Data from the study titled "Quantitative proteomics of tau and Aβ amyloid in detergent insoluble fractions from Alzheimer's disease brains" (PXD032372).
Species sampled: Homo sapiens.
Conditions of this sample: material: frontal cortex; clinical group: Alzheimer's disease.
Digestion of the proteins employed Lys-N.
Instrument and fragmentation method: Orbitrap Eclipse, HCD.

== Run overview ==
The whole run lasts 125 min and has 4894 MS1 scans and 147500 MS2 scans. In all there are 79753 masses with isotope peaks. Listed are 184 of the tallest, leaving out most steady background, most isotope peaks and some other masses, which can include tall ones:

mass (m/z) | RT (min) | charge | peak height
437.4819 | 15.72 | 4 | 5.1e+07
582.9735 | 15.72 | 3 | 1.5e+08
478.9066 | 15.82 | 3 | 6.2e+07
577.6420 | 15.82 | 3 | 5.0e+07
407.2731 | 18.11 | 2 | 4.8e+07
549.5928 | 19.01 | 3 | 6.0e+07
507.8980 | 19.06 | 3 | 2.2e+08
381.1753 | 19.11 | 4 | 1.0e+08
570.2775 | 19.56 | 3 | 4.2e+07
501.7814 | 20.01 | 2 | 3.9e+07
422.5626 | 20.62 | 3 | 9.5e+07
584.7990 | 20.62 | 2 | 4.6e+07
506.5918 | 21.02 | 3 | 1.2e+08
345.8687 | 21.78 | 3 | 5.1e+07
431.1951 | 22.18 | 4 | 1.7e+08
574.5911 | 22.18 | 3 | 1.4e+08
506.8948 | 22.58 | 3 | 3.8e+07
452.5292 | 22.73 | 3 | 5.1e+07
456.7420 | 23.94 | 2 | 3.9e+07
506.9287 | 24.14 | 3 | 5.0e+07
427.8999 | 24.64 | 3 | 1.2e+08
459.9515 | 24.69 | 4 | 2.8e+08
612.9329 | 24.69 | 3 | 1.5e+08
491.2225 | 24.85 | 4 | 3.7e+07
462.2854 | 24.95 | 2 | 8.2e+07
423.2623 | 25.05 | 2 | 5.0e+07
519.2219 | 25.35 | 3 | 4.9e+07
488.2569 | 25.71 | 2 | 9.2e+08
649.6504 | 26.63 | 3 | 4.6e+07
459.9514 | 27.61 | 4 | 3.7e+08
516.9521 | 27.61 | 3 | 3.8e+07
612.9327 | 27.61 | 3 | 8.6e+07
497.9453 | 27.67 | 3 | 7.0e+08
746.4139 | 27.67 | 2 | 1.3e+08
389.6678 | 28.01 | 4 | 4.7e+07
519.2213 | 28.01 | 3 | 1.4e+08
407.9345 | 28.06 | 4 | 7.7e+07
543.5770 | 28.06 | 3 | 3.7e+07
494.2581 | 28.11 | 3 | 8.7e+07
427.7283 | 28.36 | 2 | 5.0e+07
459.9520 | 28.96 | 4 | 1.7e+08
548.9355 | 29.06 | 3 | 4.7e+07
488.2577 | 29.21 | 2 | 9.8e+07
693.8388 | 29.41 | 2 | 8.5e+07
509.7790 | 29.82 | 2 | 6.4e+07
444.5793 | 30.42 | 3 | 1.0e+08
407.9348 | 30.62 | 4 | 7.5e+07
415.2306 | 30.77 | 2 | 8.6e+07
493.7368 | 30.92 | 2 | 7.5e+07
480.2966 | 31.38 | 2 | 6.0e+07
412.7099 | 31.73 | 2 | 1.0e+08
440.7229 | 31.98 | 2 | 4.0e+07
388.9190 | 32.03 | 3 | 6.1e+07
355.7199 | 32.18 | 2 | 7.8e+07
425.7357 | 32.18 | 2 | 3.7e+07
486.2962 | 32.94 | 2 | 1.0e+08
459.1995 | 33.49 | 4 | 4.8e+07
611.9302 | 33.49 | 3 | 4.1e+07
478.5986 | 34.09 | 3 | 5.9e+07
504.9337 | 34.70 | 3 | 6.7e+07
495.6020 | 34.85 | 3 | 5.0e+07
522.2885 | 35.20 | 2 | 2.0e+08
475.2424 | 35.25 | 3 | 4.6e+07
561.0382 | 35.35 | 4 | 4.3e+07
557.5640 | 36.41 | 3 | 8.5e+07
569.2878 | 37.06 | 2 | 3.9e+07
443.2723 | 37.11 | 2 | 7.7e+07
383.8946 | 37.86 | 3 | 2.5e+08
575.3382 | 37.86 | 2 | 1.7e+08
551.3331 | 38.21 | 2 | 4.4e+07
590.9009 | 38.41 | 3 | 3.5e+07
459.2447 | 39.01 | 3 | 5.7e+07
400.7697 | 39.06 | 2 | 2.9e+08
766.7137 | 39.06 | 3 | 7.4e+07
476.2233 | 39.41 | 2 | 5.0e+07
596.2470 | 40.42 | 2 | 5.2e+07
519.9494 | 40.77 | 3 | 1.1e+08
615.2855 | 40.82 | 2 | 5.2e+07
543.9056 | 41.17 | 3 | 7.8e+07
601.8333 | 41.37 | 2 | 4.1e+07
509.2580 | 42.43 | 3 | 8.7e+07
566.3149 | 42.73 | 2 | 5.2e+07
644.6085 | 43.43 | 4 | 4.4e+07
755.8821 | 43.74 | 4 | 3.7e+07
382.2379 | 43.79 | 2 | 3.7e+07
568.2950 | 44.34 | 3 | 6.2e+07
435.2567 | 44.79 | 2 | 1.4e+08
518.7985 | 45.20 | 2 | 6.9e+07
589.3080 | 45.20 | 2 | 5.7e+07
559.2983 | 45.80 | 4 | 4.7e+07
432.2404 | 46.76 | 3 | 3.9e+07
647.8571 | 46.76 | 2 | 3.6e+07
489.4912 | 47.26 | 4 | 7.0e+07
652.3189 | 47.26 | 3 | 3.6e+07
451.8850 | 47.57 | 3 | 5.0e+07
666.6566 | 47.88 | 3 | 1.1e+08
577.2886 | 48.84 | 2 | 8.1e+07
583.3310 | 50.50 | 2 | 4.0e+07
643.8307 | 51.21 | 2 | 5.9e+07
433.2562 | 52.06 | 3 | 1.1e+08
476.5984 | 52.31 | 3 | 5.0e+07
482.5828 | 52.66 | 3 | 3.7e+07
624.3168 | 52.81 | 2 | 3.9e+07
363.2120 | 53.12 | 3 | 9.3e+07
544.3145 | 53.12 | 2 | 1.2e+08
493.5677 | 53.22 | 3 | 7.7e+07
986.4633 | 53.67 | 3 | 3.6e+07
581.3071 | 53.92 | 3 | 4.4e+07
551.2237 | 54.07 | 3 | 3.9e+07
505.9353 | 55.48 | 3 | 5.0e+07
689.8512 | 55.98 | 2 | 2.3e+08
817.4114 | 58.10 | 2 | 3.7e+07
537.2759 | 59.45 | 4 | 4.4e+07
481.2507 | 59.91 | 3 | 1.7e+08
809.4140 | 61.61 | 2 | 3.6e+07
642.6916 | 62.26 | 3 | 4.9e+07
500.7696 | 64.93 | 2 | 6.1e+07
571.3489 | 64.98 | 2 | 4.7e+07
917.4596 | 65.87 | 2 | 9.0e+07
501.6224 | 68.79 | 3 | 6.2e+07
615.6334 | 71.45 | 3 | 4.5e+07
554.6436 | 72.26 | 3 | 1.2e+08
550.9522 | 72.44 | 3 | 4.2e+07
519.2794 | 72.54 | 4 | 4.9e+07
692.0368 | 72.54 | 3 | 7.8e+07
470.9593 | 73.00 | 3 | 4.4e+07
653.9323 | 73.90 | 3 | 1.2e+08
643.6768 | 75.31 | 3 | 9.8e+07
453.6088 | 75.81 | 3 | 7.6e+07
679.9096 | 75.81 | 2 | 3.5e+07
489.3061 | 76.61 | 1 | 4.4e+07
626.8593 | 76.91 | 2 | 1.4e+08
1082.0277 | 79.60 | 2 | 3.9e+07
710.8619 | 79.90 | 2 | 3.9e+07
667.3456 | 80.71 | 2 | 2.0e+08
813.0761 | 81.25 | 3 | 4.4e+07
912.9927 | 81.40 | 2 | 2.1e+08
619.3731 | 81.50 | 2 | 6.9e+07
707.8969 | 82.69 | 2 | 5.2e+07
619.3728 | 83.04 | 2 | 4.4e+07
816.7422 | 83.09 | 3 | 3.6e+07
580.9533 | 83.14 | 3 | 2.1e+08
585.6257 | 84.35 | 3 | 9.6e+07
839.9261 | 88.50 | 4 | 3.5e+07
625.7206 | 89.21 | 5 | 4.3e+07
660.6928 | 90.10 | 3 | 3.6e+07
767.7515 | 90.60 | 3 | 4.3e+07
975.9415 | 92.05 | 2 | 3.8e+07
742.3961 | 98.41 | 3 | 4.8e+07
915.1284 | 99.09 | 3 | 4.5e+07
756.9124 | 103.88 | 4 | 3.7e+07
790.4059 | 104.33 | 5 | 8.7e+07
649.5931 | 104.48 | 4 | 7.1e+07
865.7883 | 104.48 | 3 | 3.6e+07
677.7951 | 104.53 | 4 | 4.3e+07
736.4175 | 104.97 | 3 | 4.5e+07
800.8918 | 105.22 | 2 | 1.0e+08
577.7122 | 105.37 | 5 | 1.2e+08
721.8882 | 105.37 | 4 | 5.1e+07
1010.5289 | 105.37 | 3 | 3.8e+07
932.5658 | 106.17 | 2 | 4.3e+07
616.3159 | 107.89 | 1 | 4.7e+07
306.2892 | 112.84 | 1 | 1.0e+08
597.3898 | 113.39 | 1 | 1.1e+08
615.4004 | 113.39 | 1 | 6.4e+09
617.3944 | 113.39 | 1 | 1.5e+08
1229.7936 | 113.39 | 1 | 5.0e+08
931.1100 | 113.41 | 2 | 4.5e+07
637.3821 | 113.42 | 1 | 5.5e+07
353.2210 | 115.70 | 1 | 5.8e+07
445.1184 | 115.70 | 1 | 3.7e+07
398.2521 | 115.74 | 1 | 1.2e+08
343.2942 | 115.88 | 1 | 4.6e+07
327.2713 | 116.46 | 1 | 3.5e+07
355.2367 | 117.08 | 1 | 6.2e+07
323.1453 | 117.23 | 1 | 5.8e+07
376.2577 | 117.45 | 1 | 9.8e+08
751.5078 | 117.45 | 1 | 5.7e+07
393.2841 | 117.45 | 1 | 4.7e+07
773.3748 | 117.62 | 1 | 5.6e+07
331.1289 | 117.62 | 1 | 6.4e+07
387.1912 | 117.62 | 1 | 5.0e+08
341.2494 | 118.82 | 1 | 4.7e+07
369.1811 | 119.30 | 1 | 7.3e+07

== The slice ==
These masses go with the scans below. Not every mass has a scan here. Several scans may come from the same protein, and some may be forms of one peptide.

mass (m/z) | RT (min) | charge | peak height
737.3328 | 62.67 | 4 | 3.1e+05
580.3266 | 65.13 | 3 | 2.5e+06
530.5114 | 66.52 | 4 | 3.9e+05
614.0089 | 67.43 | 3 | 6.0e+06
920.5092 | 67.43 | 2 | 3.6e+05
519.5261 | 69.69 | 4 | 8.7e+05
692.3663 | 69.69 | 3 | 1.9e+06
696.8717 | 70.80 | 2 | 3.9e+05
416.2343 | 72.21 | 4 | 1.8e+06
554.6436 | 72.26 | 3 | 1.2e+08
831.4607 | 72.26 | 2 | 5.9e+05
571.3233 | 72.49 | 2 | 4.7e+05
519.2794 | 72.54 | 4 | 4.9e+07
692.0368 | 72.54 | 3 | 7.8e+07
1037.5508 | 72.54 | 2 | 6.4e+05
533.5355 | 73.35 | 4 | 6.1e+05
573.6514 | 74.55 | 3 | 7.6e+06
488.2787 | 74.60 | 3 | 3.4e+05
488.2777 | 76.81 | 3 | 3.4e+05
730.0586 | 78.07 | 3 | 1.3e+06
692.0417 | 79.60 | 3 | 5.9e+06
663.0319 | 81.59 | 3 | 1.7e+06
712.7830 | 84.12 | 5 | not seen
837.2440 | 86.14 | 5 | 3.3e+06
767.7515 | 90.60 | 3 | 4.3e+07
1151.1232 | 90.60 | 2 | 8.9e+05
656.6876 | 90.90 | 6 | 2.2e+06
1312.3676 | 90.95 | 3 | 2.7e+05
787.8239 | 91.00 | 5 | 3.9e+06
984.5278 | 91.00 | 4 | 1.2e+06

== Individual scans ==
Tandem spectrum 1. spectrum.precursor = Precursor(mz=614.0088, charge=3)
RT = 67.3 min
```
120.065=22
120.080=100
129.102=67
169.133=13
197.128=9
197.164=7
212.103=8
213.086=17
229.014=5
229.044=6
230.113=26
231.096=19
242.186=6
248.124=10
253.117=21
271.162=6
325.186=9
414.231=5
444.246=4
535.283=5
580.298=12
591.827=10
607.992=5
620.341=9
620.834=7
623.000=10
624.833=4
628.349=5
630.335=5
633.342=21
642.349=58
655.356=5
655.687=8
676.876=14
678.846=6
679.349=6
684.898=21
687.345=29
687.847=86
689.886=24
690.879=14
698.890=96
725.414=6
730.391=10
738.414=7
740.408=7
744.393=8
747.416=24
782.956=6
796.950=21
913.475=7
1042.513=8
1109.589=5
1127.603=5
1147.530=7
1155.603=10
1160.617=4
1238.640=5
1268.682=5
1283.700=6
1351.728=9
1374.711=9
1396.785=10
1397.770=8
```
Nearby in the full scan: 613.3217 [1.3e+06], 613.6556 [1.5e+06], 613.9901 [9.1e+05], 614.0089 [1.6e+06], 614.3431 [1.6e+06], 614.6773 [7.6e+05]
Peak assignments: 120.065 y1, 248.124 y2, 444.246 y4, 678.846 y12²⁺, 242.186 b2, 913.475 b8, 535.283 b9²⁺, 591.827 b10²⁺, 1283.700 b11, 642.349 b11²⁺, 1396.785 b12, 698.890 b12²⁺, 747.416 b13²⁺, 796.950 b14²⁺, 230.113 y2-H2O, 231.096 y2-NH3, 169.133 b3-H2O²⁺, 633.342 b11-H2O²⁺, 689.886 b12-H2O²⁺, 738.414 b13-H2O²⁺, 325.186 int(PVQ), 679.349 y12²⁺ isotope
Plausible peptides: {"KLLEGEENRITIPVQT": "confident"}

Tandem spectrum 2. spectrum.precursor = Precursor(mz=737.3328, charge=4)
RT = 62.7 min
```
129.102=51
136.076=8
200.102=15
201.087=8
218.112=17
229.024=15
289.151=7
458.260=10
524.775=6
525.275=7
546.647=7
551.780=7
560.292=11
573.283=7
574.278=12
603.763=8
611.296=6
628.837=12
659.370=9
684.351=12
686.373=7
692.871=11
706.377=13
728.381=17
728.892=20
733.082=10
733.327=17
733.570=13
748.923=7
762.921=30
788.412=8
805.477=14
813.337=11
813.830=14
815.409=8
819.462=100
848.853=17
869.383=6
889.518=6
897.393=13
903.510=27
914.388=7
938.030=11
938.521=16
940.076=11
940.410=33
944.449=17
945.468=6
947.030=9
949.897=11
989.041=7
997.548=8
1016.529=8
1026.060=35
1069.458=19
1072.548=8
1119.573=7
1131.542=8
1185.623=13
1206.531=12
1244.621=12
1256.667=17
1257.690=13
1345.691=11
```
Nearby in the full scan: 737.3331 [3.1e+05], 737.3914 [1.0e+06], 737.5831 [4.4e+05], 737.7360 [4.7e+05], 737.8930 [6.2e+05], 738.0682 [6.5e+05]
Peak assignments: 611.296 y4, 869.383 y6, 940.410 y7, 1069.458 y8, 1206.531 y9, 603.763 y9²⁺, 813.337 y13²⁺, 848.853 y14²⁺, 914.388 y15²⁺, 949.897 y16²⁺, 940.076 y23³⁺, 524.775 b8²⁺, 1119.573 b9, 560.292 b9²⁺, 551.780 b9-NH3²⁺, 733.082 precursor-NH3⁴⁺, 136.076 Imm-Y, 525.275 b8²⁺ isotope, 733.327 precursor-NH3⁴⁺ isotope
Plausible peptides: {"KEIRTQYEAMASSNMHEAEEWYRS": "probable"}

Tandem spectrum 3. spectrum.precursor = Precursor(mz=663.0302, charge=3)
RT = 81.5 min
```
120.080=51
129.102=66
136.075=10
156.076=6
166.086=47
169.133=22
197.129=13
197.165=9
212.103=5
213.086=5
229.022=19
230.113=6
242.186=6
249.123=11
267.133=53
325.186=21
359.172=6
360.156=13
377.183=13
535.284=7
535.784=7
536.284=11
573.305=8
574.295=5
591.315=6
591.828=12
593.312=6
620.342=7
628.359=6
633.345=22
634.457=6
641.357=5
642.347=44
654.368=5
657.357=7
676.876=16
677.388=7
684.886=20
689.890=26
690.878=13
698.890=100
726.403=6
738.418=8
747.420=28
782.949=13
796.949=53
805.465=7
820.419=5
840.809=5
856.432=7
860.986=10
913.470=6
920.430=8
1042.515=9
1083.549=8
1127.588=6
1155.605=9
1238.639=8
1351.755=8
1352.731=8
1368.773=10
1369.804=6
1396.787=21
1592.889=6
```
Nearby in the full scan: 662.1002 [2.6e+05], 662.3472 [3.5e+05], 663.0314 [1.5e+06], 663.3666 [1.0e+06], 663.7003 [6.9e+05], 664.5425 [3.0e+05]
Against scan 1, the neutral mass is about 147.06 Da heavier. The peaks in common include that scan's b8, b9²⁺, b10²⁺, b11²⁺, b12, b12²⁺, b13²⁺ and b14²⁺. Moved by the same mass: scan 1's y1 to 267.133 (y2 here), y4 to 591.315 (y5 here).
Peak assignments: 166.086 y1, 267.133 y2, 591.315 y5, 242.186 b2, 913.470 b8, 535.284 b9²⁺, 591.828 b10²⁺, 642.347 b11²⁺, 1396.787 b12, 698.890 b12²⁺, 747.420 b13²⁺, 1592.889 b14, 796.949 b14²⁺, 860.986 b15²⁺, 249.123 y2-H2O, 377.183 y3-H2O, 573.305 y5-H2O, 574.295 y5-NH3, 169.133 b3-H2O²⁺, 633.345 b11-H2O²⁺, 689.890 b12-H2O²⁺, 738.418 b13-H2O²⁺, 657.357 precursor-NH3³⁺, 197.129 int(PV), 212.103 int(QT-H2O), 230.113 int(QT), 325.186 int(PVQ), 120.080 Imm-F, 535.784 b9²⁺ isotope
Plausible peptides: {"KLLEGEENRITIPVQTF": "confident"}

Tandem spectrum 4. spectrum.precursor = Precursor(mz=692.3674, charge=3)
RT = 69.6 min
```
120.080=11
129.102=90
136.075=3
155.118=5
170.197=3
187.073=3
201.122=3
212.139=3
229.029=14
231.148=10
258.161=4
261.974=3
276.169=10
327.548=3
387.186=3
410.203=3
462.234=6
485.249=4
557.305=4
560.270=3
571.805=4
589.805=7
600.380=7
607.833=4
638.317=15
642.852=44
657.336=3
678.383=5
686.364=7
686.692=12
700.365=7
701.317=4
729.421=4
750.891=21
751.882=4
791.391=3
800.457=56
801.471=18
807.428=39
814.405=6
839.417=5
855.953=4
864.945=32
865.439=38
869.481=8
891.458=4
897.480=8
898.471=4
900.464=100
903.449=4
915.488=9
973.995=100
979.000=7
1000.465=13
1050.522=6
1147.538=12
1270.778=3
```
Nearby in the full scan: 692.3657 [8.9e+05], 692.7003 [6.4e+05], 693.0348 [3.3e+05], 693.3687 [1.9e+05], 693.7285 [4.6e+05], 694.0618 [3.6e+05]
Peak assignments: 600.380 y5, 729.421 y6, 800.457 y7, 915.488 y8, 642.852 y12²⁺, 700.365 y13²⁺, 750.891 y14²⁺, 807.428 y15²⁺, 864.945 y16²⁺, 900.464 y17²⁺, 973.995 y18²⁺, 276.169 b2, 462.234 b4, 791.391 b7, 638.317 b12²⁺, 897.480 y8-H2O, 891.458 y17-H2O²⁺, 258.161 b2-H2O, 557.305 b5-H2O, 571.805 b11-H2O²⁺, 686.364 precursor-H2O³⁺, 686.692 precursor-NH3³⁺, 120.080 Imm-F, 865.439 y16²⁺ isotope
Plausible peptides: {"KFADLTDAAARN(+0.98)AELLRQA": "confident"}

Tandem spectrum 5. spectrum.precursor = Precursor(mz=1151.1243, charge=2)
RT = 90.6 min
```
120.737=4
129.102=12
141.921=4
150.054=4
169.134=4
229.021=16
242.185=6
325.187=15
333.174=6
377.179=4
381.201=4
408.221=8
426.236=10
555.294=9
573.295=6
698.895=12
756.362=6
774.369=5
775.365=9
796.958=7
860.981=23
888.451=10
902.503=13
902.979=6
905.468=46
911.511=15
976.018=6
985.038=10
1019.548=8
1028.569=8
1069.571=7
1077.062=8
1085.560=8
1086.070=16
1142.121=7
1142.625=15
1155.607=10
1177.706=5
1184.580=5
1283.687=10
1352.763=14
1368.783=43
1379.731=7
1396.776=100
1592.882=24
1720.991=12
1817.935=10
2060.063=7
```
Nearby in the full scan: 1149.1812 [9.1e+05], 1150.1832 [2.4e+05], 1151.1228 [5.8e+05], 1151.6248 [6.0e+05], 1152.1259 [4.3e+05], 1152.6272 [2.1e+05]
Compared with scan 3, the neutral mass is about 314.17 Da heavier. Shared peaks include scan 3's b2, b12, b12²⁺, b14, b14²⁺ and b15²⁺. Moved by the same mass: that scan's y5 to 905.468 (y8 here).
Peak assignments: 333.174 y3, 905.468 y8, 1817.935 y16, 2060.063 y18, 242.185 b2, 1069.571 b9, 1283.687 b11, 1396.776 b12, 698.895 b12²⁺, 1592.882 b14, 796.958 b14²⁺, 1720.991 b15, 860.981 b15²⁺, 911.511 b16²⁺, 985.038 b17²⁺, 1028.569 b18²⁺, 1085.560 b19²⁺, 888.451 y8-NH3, 1379.731 b12-NH3, 902.503 b16-H2O²⁺, 902.979 b16-NH3²⁺, 976.018 b17-H2O²⁺, 1019.548 b18-H2O²⁺, 1077.062 b19-NH3²⁺, 1368.783 a12, 1142.121 precursor-H2O²⁺, 1142.625 precursor-NH3²⁺, 325.187 int(PVQ), 377.179 int(QTF), 426.236 int(PVQT), 1086.070 b19²⁺ isotope
Plausible peptides: {"KLLEGEENRITIPVQTFSNL": "confident"}

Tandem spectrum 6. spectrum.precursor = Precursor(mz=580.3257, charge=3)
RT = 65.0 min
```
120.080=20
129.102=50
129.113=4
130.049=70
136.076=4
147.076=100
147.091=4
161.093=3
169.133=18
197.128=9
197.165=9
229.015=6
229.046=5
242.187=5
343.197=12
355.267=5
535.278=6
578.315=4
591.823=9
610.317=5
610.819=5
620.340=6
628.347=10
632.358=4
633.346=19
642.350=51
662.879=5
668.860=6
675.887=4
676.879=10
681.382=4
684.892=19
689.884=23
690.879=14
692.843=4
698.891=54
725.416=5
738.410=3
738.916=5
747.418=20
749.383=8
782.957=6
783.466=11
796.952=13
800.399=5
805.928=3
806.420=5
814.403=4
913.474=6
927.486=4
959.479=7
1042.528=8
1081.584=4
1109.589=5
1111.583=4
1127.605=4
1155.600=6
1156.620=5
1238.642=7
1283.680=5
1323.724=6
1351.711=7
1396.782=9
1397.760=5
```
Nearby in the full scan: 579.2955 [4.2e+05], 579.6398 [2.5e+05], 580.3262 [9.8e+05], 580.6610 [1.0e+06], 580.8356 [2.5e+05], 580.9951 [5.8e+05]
Against scan 1, this peptide measures about 101.05 Da lighter. Recurring here: scan 1's b9²⁺, b10²⁺, b11, b11²⁺, b12, b12²⁺, b13²⁺ and b14²⁺. Shifted by that mass: that scan's y2 to 147.076 (y1 here), y4 to 343.197 (y3 here).
Peak assignments: 147.076 y1, 343.197 y3, 628.347 y11²⁺, 805.928 y14²⁺, 242.187 b2, 355.267 b3, 913.474 b8, 535.278 b9²⁺, 591.823 b10²⁺, 1283.680 b11, 642.350 b11²⁺, 1396.782 b12, 698.891 b12²⁺, 747.418 b13²⁺, 796.952 b14²⁺, 130.049 y1-NH3, 1238.642 y11-NH3, 169.133 b3-H2O²⁺, 633.346 b11-H2O²⁺, 689.884 b12-H2O²⁺, 738.410 b13-H2O²⁺, 738.916 b13-NH3²⁺, 197.128 int(PV), 129.113 Imm-R
Plausible peptides: {"KLLEGEENRITIPVQ": "confident"}

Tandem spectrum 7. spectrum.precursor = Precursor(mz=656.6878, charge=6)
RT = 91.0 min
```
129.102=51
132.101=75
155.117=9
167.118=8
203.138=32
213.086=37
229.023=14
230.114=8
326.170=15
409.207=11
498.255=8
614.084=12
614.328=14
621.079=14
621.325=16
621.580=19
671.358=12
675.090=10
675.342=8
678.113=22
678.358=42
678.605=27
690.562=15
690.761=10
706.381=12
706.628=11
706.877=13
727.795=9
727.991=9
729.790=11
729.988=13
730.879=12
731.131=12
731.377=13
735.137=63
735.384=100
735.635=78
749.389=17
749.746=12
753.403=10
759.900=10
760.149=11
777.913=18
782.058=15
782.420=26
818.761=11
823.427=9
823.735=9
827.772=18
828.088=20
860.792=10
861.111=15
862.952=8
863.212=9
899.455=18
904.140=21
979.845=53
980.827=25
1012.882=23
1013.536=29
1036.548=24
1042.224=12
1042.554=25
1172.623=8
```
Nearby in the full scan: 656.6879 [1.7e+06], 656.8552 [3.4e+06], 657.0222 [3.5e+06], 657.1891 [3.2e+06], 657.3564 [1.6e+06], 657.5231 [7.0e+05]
Peak assignments: 132.101 y1, 203.138 y2, 706.381 b17³⁺, 1172.623 b19²⁺, 827.772 b20³⁺, 860.792 b21³⁺, 979.845 b24³⁺, 1036.548 b26³⁺
Plausible peptides: {"KIHEEEVRELQEQLARQQVHVELDVAKPDLTAAL": "probable"}

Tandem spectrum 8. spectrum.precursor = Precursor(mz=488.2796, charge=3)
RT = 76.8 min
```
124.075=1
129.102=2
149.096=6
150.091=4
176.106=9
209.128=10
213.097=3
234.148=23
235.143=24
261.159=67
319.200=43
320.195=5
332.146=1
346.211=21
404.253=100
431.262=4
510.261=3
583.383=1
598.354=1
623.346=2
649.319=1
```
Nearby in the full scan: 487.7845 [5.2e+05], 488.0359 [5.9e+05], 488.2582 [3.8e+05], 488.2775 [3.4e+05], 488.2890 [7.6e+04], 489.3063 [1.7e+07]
Peak assignments: 510.261 y4, 623.346 y5, 598.354 b5
Plausible peptides: {"KLALD(+57.02)IEIATYR": "unlikely", "KLALD(+57.02)LEIATYR": "unlikely", "(+57.02)-KLALDIEIATYR": "unlikely"}

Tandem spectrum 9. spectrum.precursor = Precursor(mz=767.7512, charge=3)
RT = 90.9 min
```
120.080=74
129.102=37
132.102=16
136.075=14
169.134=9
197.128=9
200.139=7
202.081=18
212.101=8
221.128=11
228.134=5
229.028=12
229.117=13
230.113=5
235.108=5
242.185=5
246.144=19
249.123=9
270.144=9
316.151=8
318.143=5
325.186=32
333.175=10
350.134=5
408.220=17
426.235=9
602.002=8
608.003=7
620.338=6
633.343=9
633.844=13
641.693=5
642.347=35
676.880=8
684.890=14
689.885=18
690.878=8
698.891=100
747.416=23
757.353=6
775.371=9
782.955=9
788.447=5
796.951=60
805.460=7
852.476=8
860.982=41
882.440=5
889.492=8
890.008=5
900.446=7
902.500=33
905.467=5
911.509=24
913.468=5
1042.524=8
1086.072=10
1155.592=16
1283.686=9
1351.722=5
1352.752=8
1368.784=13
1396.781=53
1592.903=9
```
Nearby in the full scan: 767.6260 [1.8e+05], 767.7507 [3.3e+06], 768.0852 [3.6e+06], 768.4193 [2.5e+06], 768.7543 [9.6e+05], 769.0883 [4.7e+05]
The same neutral mass as scan 5, in a different charge state and at about the same time. Recurring here: that scan's b12, b12²⁺, b14, b14²⁺, b15²⁺, b16²⁺, y3 and y8.
Peak assignments: 132.102 y1, 246.144 y2, 333.175 y3, 905.467 y8, 242.185 b2, 913.468 b8, 1283.686 b11, 642.347 b11²⁺, 1396.781 b12, 698.891 b12²⁺, 747.416 b13²⁺, 1592.903 b14, 796.951 b14²⁺, 860.982 b15²⁺, 911.509 b16²⁺, 228.134 y2-H2O, 229.117 y2-NH3, 316.151 y3-NH3, 169.134 b3-H2O²⁺, 633.343 b11-H2O²⁺, 633.844 b11-NH3²⁺, 689.885 b12-H2O²⁺, 788.447 b14-NH3²⁺, 852.476 b15-NH3²⁺, 902.500 b16-H2O²⁺, 1368.784 a12, 197.128 int(PV), 202.081 int(SN), 212.101 int(QT-H2O), 221.128 int(TF-CO), 230.113 int(QT), 235.108 int(FS), 249.123 int(TF), 325.186 int(PVQ), 426.235 int(PVQT), 120.080 Imm-F
Plausible peptides: {"KLLEGEENRITIPVQTFSNL": "confident"}

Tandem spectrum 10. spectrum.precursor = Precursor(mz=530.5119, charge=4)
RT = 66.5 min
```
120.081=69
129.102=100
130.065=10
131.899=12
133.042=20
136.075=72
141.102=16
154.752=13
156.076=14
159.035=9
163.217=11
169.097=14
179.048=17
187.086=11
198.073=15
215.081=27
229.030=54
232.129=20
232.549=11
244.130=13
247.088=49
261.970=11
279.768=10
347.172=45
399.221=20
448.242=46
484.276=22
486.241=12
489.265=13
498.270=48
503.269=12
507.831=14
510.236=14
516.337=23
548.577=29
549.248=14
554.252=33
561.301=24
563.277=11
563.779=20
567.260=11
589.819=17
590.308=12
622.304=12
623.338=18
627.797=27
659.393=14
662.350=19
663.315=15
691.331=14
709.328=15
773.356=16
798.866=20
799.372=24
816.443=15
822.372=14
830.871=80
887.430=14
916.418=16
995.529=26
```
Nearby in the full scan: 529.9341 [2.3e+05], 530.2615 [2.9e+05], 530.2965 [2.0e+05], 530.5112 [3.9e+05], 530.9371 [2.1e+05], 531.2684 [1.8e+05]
Peak assignments: 232.129 y2, 244.130 b2, 187.086 b3²⁺, 563.277 b9²⁺, 627.797 b10²⁺, 709.328 b11²⁺, 773.356 b12²⁺, 830.871 b13²⁺, 554.252 b13³⁺, 136.075 Imm-Y, 563.779 b9²⁺ isotope
Plausible peptides: {"KDEM(+15.99)ARHLQEYQDLLNV via the M+1 peak": "confident"}

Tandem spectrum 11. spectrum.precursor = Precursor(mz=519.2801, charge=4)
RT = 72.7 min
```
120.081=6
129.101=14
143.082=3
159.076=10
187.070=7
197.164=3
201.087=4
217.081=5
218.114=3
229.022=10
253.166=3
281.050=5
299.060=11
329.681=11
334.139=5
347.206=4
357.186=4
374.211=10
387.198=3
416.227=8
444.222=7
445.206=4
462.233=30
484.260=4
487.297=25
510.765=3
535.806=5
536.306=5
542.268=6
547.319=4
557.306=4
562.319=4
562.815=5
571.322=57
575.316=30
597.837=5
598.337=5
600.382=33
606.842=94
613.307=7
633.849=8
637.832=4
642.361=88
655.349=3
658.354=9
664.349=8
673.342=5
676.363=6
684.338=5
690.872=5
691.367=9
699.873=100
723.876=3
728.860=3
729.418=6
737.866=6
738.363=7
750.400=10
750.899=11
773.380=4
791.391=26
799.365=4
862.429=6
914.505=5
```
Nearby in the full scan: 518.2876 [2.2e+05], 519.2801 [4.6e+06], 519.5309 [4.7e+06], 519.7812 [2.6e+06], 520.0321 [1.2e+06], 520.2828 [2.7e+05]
Relative to scan 4, this peptide measures about 0.99 Da lighter. Shared peaks include scan 4's b4, b7, y5 and y6. Moved by the same mass, divided by the ion's charge: that scan's b12²⁺ to 637.832, y8 to 914.505, y12²⁺ to 642.361, y13²⁺ to 699.873, y14²⁺ to 750.400.
Peak assignments: 218.114 y2, 374.211 y3, 487.297 y4, 600.382 y5, 729.418 y6, 914.505 y8, 535.806 y9²⁺, 571.322 y10²⁺, 606.842 y11²⁺, 642.361 y12²⁺, 699.873 y13²⁺, 750.400 y14²⁺, 347.206 b3, 462.233 b4, 575.316 b5, 676.363 b6, 791.391 b7, 862.429 b8, 637.832 b12²⁺, 673.342 b13²⁺, 737.866 b14²⁺, 201.087 y2-NH3, 357.186 y3-NH3, 562.319 y10-H2O²⁺, 562.815 y10-NH3²⁺, 597.837 y11-H2O²⁺, 633.849 y12-NH3²⁺, 690.872 y13-H2O²⁺, 691.367 y13-NH3²⁺, 444.222 b4-H2O, 445.206 b4-NH3, 557.306 b5-H2O, 658.354 b6-H2O, 329.681 b6-H2O²⁺, 773.380 b7-H2O, 387.198 b7-H2O²⁺, 728.860 b14-H2O²⁺, 547.319 a5, 143.082 int(AA), 159.076 int(AD-CO), 187.070 int(AD), 217.081 int(TD), 334.139 int(FAD), 120.081 Imm-F, 536.306 y9²⁺ isotope, 598.337 y11-H2O²⁺ isotope, 738.363 b14²⁺ isotope, 750.899 y14²⁺ isotope
Plausible peptides: {"KFADLTDAAARNAELLRQA": "confident"}

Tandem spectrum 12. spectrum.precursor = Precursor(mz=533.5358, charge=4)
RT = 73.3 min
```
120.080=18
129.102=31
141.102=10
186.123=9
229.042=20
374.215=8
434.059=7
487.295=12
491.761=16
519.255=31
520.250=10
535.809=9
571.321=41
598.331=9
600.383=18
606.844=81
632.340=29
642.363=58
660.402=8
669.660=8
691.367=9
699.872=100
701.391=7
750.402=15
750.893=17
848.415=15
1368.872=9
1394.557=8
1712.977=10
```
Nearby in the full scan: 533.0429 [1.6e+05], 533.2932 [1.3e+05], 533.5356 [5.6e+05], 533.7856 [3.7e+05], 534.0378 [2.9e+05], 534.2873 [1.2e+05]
Peak assignments: 374.215 y3, 487.295 y4, 600.383 y5, 535.809 y9²⁺, 571.321 y10²⁺, 606.844 y11²⁺, 642.363 y12²⁺, 699.872 y13²⁺, 750.402 y14²⁺, 186.123 b1, 519.255 b4, 632.340 b5, 848.415 b7, 598.331 y11-NH3²⁺, 691.367 y13-NH3²⁺, 120.080 Imm-F
Plausible peptides: {"(+57.02)-KFADLTDAAARNAELLRQA": "possible", "KFAD(+57.02)LTDAAARNAELLRQA": "unlikely", "K(+57.02)FADLTDAAARNAELLRQA": "unlikely"}
The site of the modification is ambiguous.

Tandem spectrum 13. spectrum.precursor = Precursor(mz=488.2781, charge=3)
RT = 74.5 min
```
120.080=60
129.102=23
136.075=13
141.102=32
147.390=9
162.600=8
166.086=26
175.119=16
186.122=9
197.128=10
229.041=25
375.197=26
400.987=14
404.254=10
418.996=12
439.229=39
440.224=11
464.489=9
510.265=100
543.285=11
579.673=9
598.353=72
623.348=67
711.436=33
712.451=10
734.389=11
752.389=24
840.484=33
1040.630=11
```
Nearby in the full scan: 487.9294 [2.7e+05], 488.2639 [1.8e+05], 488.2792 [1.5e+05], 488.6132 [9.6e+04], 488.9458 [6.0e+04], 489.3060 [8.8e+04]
Peak assignments: 175.119 y1, 439.229 y3, 510.265 y4, 623.348 y5, 752.389 y6, 598.353 b5, 711.436 b6, 840.484 b7, 136.075 Imm-Y
Plausible peptides: {"KLALD(+57.02)IEIATYR": "unlikely", "K(+57.02)LALDIEIATYR": "unlikely", "(+57.02)-KLALDIEIATYR": "unlikely", "(+57.02)-KLALDLEIATYR": "unlikely"}

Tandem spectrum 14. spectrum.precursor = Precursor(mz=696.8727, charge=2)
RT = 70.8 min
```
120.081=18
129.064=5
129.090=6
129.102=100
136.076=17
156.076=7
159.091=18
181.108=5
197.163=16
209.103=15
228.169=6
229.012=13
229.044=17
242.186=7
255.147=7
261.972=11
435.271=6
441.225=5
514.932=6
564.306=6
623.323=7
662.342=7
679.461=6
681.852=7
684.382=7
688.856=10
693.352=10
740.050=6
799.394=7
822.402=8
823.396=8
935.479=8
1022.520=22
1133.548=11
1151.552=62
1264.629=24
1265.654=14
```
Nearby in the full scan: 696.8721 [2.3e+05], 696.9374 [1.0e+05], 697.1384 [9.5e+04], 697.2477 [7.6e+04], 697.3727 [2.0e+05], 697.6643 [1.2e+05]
Peak assignments: 435.271 y3, 564.306 y4, 693.352 y5, 822.402 y6, 935.479 y7, 1022.520 y8, 1151.552 y9, 1264.629 y10, 242.186 b2, 1133.548 y9-H2O, 120.081 Imm-F
Plausible peptides: {"KIESLEEEIRF": "confident"}

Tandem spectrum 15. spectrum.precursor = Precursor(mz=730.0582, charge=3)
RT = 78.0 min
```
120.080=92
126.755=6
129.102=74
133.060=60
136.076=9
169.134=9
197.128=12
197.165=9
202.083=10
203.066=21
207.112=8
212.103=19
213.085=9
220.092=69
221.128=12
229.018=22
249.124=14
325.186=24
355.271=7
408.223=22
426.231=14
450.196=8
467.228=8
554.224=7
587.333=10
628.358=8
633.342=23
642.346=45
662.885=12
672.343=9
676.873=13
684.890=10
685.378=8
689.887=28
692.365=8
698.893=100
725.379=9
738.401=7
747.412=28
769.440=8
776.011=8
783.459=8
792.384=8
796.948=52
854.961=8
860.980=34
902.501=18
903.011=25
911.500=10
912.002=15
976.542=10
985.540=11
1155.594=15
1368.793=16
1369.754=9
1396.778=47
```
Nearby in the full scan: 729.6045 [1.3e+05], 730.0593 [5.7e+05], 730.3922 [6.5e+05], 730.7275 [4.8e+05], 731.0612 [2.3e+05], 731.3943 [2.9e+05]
Compared with scan 9, this peptide measures about 113.08 Da lighter. The peaks in common include that scan's b11²⁺, b12, b12²⁺, b13²⁺, b14²⁺, b15²⁺ and b16²⁺. Moved by the same mass: scan 9's y2 to 133.060 (y1 here), y3 to 220.092 (y2 here), y8 to 792.384 (y7 here).
Peak assignments: 133.060 y1, 220.092 y2, 792.384 y7, 355.271 b3, 642.346 b11²⁺, 1396.778 b12, 698.893 b12²⁺, 747.412 b13²⁺, 796.948 b14²⁺, 860.980 b15²⁺, 911.500 b16²⁺, 202.083 y2-H2O, 203.066 y2-NH3, 450.196 y4-H2O, 169.134 b3-H2O²⁺, 633.342 b11-H2O²⁺, 689.887 b12-H2O²⁺, 738.401 b13-H2O²⁺, 902.501 b16-H2O²⁺, 976.542 b17-NH3²⁺, 197.128 int(PV), 221.128 int(TF-CO), 249.124 int(TF), 325.186 int(PVQ), 426.231 int(PVQT), 120.080 Imm-F, 903.011 b16-H2O²⁺ isotope, 912.002 b16²⁺ isotope
Plausible peptides: {"KLLEGEENRITIPVQTFSN": "confident"}

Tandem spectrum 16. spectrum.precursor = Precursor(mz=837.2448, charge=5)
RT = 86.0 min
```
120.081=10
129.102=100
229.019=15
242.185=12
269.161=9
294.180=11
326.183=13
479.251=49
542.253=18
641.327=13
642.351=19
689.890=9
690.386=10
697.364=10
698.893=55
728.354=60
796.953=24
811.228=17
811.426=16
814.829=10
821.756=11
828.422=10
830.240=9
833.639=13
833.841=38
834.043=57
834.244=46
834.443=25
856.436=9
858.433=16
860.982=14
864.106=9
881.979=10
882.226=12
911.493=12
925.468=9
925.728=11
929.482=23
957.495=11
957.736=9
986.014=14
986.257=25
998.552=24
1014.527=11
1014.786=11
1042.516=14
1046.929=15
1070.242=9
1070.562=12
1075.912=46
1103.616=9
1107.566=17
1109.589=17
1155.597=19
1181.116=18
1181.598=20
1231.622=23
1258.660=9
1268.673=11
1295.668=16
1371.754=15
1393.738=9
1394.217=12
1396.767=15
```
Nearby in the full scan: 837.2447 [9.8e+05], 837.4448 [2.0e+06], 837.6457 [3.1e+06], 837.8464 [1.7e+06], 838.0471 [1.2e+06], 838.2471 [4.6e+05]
Relative to scan 5, this peptide measures about 1880.95 Da heavier. Shared peaks include scan 5's b2, b12, b12²⁺, b14²⁺, b15²⁺ and b16²⁺.
Peak assignments: 269.161 y2, 326.183 y3, 542.253 y5, 641.327 y6, 728.354 y7, 856.436 y8, 957.495 y9, 479.251 y9²⁺, 1107.566 y20²⁺, 1181.116 y21²⁺, 1231.622 y22²⁺, 1295.668 y23²⁺, 864.106 y23³⁺, 1393.738 y25²⁺, 929.482 y25³⁺, 242.185 b2, 642.351 b11²⁺, 1396.767 b12, 698.893 b12²⁺, 796.953 b14²⁺, 860.982 b15²⁺, 911.493 b16²⁺, 1075.912 b28³⁺, 1109.589 b29³⁺, 689.890 b12-H2O²⁺, 690.386 b12-NH3²⁺, 833.639 precursor-H2O⁵⁺, 833.841 precursor-NH3⁵⁺, 120.081 Imm-F, 834.043 precursor-NH3⁵⁺ isotope, 834.244 precursor-NH3⁵⁺ 2nd isotope, 834.443 precursor-NH3⁵⁺ 3rd isotope
Plausible peptides: {"KLLEGEENRITIPVQTFSNLQIRETSLDTKSVSEGHL": "probable"}

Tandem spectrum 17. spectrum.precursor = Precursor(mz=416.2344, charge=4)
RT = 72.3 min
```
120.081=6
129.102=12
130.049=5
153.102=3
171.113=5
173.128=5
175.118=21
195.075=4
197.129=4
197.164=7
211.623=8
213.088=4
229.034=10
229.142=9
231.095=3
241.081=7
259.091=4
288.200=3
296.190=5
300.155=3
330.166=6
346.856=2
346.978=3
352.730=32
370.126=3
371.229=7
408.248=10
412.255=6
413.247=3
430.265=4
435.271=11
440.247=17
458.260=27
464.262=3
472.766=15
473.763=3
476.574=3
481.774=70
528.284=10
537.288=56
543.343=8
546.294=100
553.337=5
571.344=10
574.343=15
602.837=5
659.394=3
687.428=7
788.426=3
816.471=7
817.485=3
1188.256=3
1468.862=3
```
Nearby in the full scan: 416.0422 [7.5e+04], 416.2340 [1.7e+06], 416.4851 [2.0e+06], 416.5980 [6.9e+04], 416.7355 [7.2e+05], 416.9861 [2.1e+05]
Peak assignments: 175.118 y1, 288.200 y2, 435.271 y3, 296.190 y4²⁺, 352.730 y5²⁺, 481.774 y7²⁺, 546.294 y8²⁺, 602.837 y9²⁺, 371.229 b3, 458.260 b4, 571.344 b5, 574.343 y4-NH3, 687.428 y5-NH3, 816.471 y6-NH3, 408.248 y6-H2O²⁺, 472.766 y7-H2O²⁺, 537.288 y8-H2O²⁺, 440.247 b4-H2O, 553.337 b5-H2O, 430.265 a4, 231.095 int(EE-CO), 241.081 int(EE-H2O), 259.091 int(EE), 330.166 int(IES), 120.081 Imm-F
Plausible peptides: {"KIESLEEEIRFLR": "confident"}

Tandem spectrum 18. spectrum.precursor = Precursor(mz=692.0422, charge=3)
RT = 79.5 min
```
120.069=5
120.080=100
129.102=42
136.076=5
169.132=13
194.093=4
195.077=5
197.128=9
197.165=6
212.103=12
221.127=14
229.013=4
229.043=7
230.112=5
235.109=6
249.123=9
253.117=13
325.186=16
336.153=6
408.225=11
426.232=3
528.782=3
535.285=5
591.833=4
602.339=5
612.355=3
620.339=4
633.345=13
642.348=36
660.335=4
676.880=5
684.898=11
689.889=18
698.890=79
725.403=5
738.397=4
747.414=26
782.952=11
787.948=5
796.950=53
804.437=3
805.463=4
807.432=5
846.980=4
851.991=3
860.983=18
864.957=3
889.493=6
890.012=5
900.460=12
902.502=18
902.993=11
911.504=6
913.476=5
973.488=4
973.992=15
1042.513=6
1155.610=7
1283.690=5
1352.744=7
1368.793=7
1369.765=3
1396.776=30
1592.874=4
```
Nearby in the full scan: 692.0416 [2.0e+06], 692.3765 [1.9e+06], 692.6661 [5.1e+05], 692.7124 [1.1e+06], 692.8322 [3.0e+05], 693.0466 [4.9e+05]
Relative to scan 3, this peptide measures about 87.04 Da heavier. Recurring here: that scan's b9²⁺, b11²⁺, b12, b12²⁺, b13²⁺, b14²⁺ and b15²⁺. Moved by the same mass: scan 3's y1 to 253.117 (y2 here).
Peak assignments: 253.117 y2, 535.285 b9²⁺, 1283.690 b11, 642.348 b11²⁺, 1396.776 b12, 698.890 b12²⁺, 747.414 b13²⁺, 796.950 b14²⁺, 860.983 b15²⁺, 911.504 b16²⁺, 235.109 y2-H2O, 336.153 y3-H2O, 660.335 y6-H2O, 169.132 b3-H2O²⁺, 633.345 b11-H2O²⁺, 689.889 b12-H2O²⁺, 787.948 b14-H2O²⁺, 902.502 b16-H2O²⁺, 902.993 b16-NH3²⁺, 197.128 int(PV), 212.103 int(QT-H2O), 221.127 int(TF-CO), 230.112 int(QT), 249.123 int(TF), 325.186 int(PVQ), 426.232 int(PVQT), 120.080 Imm-F
Plausible peptides: {"KLLEGEENRITIPVQTFS": "confident"}

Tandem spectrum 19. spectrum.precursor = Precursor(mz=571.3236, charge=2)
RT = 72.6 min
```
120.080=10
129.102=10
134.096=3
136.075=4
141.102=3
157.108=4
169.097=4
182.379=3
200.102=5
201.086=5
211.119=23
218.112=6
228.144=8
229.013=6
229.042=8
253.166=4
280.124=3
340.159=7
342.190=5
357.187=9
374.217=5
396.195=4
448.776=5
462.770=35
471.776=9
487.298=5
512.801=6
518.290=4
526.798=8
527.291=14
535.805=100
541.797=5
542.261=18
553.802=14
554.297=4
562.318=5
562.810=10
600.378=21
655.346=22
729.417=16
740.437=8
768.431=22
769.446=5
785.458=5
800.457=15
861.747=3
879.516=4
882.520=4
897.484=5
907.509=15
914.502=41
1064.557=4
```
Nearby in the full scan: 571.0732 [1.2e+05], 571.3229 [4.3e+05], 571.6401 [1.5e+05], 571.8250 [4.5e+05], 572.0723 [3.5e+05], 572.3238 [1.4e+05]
Relative to scan 11, this peptide measures about 932.46 Da lighter. Recurring here: scan 11's y2, y3, y4, y5, y6, y8 and y9²⁺.
Peak assignments: 218.112 y2, 374.217 y3, 487.298 y4, 600.378 y5, 729.417 y6, 800.457 y7, 914.502 y8, 535.805 y9²⁺, 228.144 b2, 342.190 b3, 542.261 b5, 655.346 b6, 768.431 b7, 462.770 b8²⁺, 526.798 b9²⁺, 200.102 y2-H2O, 201.086 y2-NH3, 357.187 y3-NH3, 897.484 y8-NH3, 527.291 y9-NH3²⁺, 211.119 b2-NH3, 396.195 b4-NH3, 907.509 b8-NH3, 518.290 b9-NH3²⁺, 740.437 a7, 562.318 precursor-H2O²⁺, 562.810 precursor-NH3²⁺
Plausible peptides: {"ARNAELLRQA": "confident"}

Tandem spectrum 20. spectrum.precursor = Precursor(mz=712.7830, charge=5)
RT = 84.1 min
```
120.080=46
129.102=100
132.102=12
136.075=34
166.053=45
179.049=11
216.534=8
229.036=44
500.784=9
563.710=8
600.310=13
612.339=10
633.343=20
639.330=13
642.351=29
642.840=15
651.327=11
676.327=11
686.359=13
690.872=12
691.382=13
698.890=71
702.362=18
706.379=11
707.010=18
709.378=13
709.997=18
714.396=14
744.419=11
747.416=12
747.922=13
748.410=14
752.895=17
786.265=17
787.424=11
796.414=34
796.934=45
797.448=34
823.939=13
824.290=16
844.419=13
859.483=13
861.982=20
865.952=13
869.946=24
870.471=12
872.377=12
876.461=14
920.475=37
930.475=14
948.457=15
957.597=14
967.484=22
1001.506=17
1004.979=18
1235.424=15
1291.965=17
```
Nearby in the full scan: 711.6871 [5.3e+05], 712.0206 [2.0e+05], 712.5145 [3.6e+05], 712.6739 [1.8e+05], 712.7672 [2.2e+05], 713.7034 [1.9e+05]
Compared with scan 16, the neutral mass is about 622.31 Da lighter. The peaks in common include scan 16's b11²⁺ and b12²⁺. Shifted by that mass, divided by the ion's charge: that scan's y20²⁺ to 796.414 (y14²⁺ here), y21²⁺ to 869.946 (y15²⁺ here), y22²⁺ to 920.475 (y16²⁺ here).
Peak assignments: 639.330 y11²⁺, 752.895 y13²⁺, 796.414 y14²⁺, 869.946 y15²⁺, 920.475 y16²⁺, 642.351 b11²⁺, 698.890 b12²⁺, 747.416 b13²⁺, 787.424 y14-H2O²⁺, 633.343 b11-H2O²⁺, 709.378 precursor-NH3⁵⁺, 120.080 Imm-F, 747.922 b13²⁺ isotope
Plausible peptides: {"KLLEGEENRITIPVQTFSNLQIRETSLDTKS": "probable"}

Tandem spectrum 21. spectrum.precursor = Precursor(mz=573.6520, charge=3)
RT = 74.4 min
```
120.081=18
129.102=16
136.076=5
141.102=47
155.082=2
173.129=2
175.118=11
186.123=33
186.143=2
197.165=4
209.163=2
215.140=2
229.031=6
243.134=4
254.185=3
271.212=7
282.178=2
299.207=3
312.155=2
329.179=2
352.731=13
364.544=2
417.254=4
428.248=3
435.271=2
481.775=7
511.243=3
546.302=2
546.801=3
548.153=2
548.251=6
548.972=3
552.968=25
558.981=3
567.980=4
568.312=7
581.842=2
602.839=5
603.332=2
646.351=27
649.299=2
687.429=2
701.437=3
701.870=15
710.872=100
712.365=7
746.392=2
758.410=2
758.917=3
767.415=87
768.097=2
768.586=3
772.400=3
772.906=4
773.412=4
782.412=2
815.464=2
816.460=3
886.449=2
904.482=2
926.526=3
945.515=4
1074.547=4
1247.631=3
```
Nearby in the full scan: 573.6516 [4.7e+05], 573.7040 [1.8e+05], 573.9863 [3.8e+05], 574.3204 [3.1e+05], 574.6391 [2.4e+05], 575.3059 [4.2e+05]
Compared with scan 17, this peptide measures about 57.03 Da heavier. Shared peaks include scan 17's y1, y3, y5²⁺, y7²⁺, y8²⁺ and y9²⁺. Moved by the same mass: scan 17's b3 to 428.248.
Peak assignments: 175.118 y1, 435.271 y3, 352.731 y5²⁺, 417.254 y6²⁺, 481.775 y7²⁺, 546.302 y8²⁺, 602.839 y9²⁺, 646.351 y10²⁺, 710.872 y11²⁺, 767.415 y12²⁺, 299.207 b2, 428.248 b3, 886.449 b7, 687.429 y5-NH3, 945.515 y7-NH3, 1074.547 y8-NH3, 701.870 y11-H2O²⁺, 758.410 y12-H2O²⁺, 282.178 b2-NH3, 141.102 b2-H2O²⁺, 271.212 a2, 567.980 precursor-NH3³⁺, 215.140 int(IE-CO), 243.134 int(IE), 120.081 Imm-F, 546.801 y8²⁺ isotope, 568.312 precursor-NH3³⁺ isotope, 758.917 y12-H2O²⁺ isotope
Plausible peptides: {"K(+57.02)IESLEEEIRFLR": "likely", "(+57.02)-KIESLEEEIRFLR": "unlikely"}
The site of the modification is ambiguous.

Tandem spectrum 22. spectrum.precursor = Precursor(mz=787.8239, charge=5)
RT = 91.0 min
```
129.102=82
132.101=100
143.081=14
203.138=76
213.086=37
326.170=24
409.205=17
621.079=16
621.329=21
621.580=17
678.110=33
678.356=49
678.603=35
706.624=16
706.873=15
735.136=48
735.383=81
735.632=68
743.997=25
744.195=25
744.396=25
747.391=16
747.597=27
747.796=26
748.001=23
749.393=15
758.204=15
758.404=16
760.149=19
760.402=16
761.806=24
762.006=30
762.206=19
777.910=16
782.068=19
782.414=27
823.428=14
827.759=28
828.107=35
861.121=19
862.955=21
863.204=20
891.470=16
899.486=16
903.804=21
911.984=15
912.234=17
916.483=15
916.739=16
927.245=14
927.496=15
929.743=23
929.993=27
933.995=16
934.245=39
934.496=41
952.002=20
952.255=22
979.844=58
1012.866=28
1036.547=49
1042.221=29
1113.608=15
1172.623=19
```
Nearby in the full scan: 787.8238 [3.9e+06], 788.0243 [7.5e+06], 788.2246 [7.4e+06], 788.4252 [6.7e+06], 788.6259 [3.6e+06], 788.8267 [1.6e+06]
Same neutral mass as scan 7, at another charge and at about the same time. Shared peaks include scan 7's b19²⁺, b20³⁺, b24³⁺, b26³⁺, y1 and y2.
Peak assignments: 132.101 y1, 203.138 y2, 1113.608 y11, 891.470 y24³⁺, 762.206 y33⁵⁺, 1172.623 b19²⁺, 827.759 b20³⁺, 903.804 b22³⁺, 979.844 b24³⁺, 1012.866 b25³⁺, 1036.547 b26³⁺, 326.170 int(PDL)
Plausible peptides: {"KIHEEEVRELQEQLARQQVHVELDVAKPDLTAAL": "probable"}

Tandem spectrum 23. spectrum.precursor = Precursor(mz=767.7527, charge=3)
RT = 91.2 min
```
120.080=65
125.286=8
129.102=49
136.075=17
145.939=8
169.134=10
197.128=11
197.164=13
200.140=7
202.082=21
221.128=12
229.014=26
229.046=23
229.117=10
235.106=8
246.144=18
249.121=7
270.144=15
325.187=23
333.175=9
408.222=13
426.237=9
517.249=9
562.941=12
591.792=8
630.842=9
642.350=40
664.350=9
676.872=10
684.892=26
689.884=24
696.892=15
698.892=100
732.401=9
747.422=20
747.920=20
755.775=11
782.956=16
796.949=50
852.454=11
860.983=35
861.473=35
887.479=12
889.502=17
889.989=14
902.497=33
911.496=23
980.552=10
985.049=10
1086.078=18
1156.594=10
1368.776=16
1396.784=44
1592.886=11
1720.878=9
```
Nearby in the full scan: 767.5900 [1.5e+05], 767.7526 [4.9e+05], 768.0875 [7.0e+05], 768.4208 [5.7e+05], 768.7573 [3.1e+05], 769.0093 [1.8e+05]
Same neutral mass as scan 5, in a different charge state. Recurring here: scan 5's b12, b12²⁺, b14, b14²⁺, b15²⁺, b16²⁺, b17²⁺ and y3.
Peak assignments: 246.144 y2, 333.175 y3, 642.350 b11²⁺, 1396.784 b12, 698.892 b12²⁺, 747.422 b13²⁺, 1592.886 b14, 796.949 b14²⁺, 860.983 b15²⁺, 911.496 b16²⁺, 985.049 b17²⁺, 229.117 y2-NH3, 887.479 y8-H2O, 169.134 b3-H2O²⁺, 689.884 b12-H2O²⁺, 852.454 b15-NH3²⁺, 902.497 b16-H2O²⁺, 1368.776 a12, 197.128 int(PV), 202.082 int(SN), 221.128 int(TF-CO), 235.106 int(FS), 249.121 int(TF), 325.187 int(PVQ), 426.237 int(PVQT), 120.080 Imm-F, 747.920 b13²⁺ isotope
Plausible peptides: {"KLLEGEENRITIPVQTFSNL": "probable"}

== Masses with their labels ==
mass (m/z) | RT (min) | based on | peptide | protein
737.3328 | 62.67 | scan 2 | KEIRTQYEAMASSNMHEAEEWYRS | GFAP
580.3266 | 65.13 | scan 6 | KLLEGEENRITIPVQ | GFAP
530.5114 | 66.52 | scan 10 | KDEM(+15.99)ARHLQEYQDLLNV via the M+1 peak | GFAP
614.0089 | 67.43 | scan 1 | KLLEGEENRITIPVQT | GFAP
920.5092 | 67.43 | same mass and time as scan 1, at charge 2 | KLLEGEENRITIPVQT | GFAP
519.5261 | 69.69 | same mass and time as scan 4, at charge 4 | KFADLTDAAARN(+0.98)AELLRQA | GFAP
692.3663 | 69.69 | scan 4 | KFADLTDAAARN(+0.98)AELLRQA | GFAP
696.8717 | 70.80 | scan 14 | KIESLEEEIRF | GFAP
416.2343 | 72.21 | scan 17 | KIESLEEEIRFLR | GFAP
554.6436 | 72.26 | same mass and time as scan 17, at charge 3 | KIESLEEEIRFLR | GFAP
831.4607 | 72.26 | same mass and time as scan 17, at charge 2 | KIESLEEEIRFLR | GFAP
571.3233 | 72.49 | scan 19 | ARNAELLRQA | GFAP
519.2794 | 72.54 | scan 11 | KFADLTDAAARNAELLRQA | GFAP
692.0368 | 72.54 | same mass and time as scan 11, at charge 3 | KFADLTDAAARNAELLRQA | GFAP
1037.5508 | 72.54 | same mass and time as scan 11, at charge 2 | KFADLTDAAARNAELLRQA | GFAP
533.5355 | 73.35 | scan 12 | (+57.02)-KFADLTDAAARNAELLRQA (site uncertain) | GFAP
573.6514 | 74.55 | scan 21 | K(+57.02)IESLEEEIRFLR (site uncertain) | GFAP
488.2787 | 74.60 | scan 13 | KLALD(+57.02)IEIATYR (only a guess) | GFAP (or a close relative), if the peptide is right
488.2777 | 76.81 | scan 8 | KLALD(+57.02)IEIATYR (only a guess) | GFAP (or a close relative), if the peptide is right
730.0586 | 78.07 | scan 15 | KLLEGEENRITIPVQTFSN | GFAP
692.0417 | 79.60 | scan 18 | KLLEGEENRITIPVQTFS | GFAP
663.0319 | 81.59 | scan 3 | KLLEGEENRITIPVQTF | GFAP
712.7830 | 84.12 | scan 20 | KLLEGEENRITIPVQTFSNLQIRETSLDTKS | GFAP
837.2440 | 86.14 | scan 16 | KLLEGEENRITIPVQTFSNLQIRETSLDTKSVSEGHL | GFAP
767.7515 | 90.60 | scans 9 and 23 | KLLEGEENRITIPVQTFSNL | GFAP
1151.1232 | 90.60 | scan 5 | KLLEGEENRITIPVQTFSNL | GFAP
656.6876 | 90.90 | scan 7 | KIHEEEVRELQEQLARQQVHVELDVAKPDLTAAL | GFAP
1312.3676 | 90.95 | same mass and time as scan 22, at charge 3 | KIHEEEVRELQEQLARQQVHVELDVAKPDLTAAL | GFAP
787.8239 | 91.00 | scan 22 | KIHEEEVRELQEQLARQQVHVELDVAKPDLTAAL | GFAP
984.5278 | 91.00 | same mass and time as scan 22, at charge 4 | KIHEEEVRELQEQLARQQVHVELDVAKPDLTAAL | GFAP

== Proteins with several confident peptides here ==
- Scans 1, 2, 3, 4, 5, 6, 7, 9, 10, 11, 12, 14, 15, 16, 17, 18, 19, 20, 21, 22 and 23: 15 peptides of Glial fibrillary acidic protein (GFAP, P14136). These scans cover residues 189-278, 339-355 and 368-404 of its 432 residues. Scans 8 and 13 may belong here too.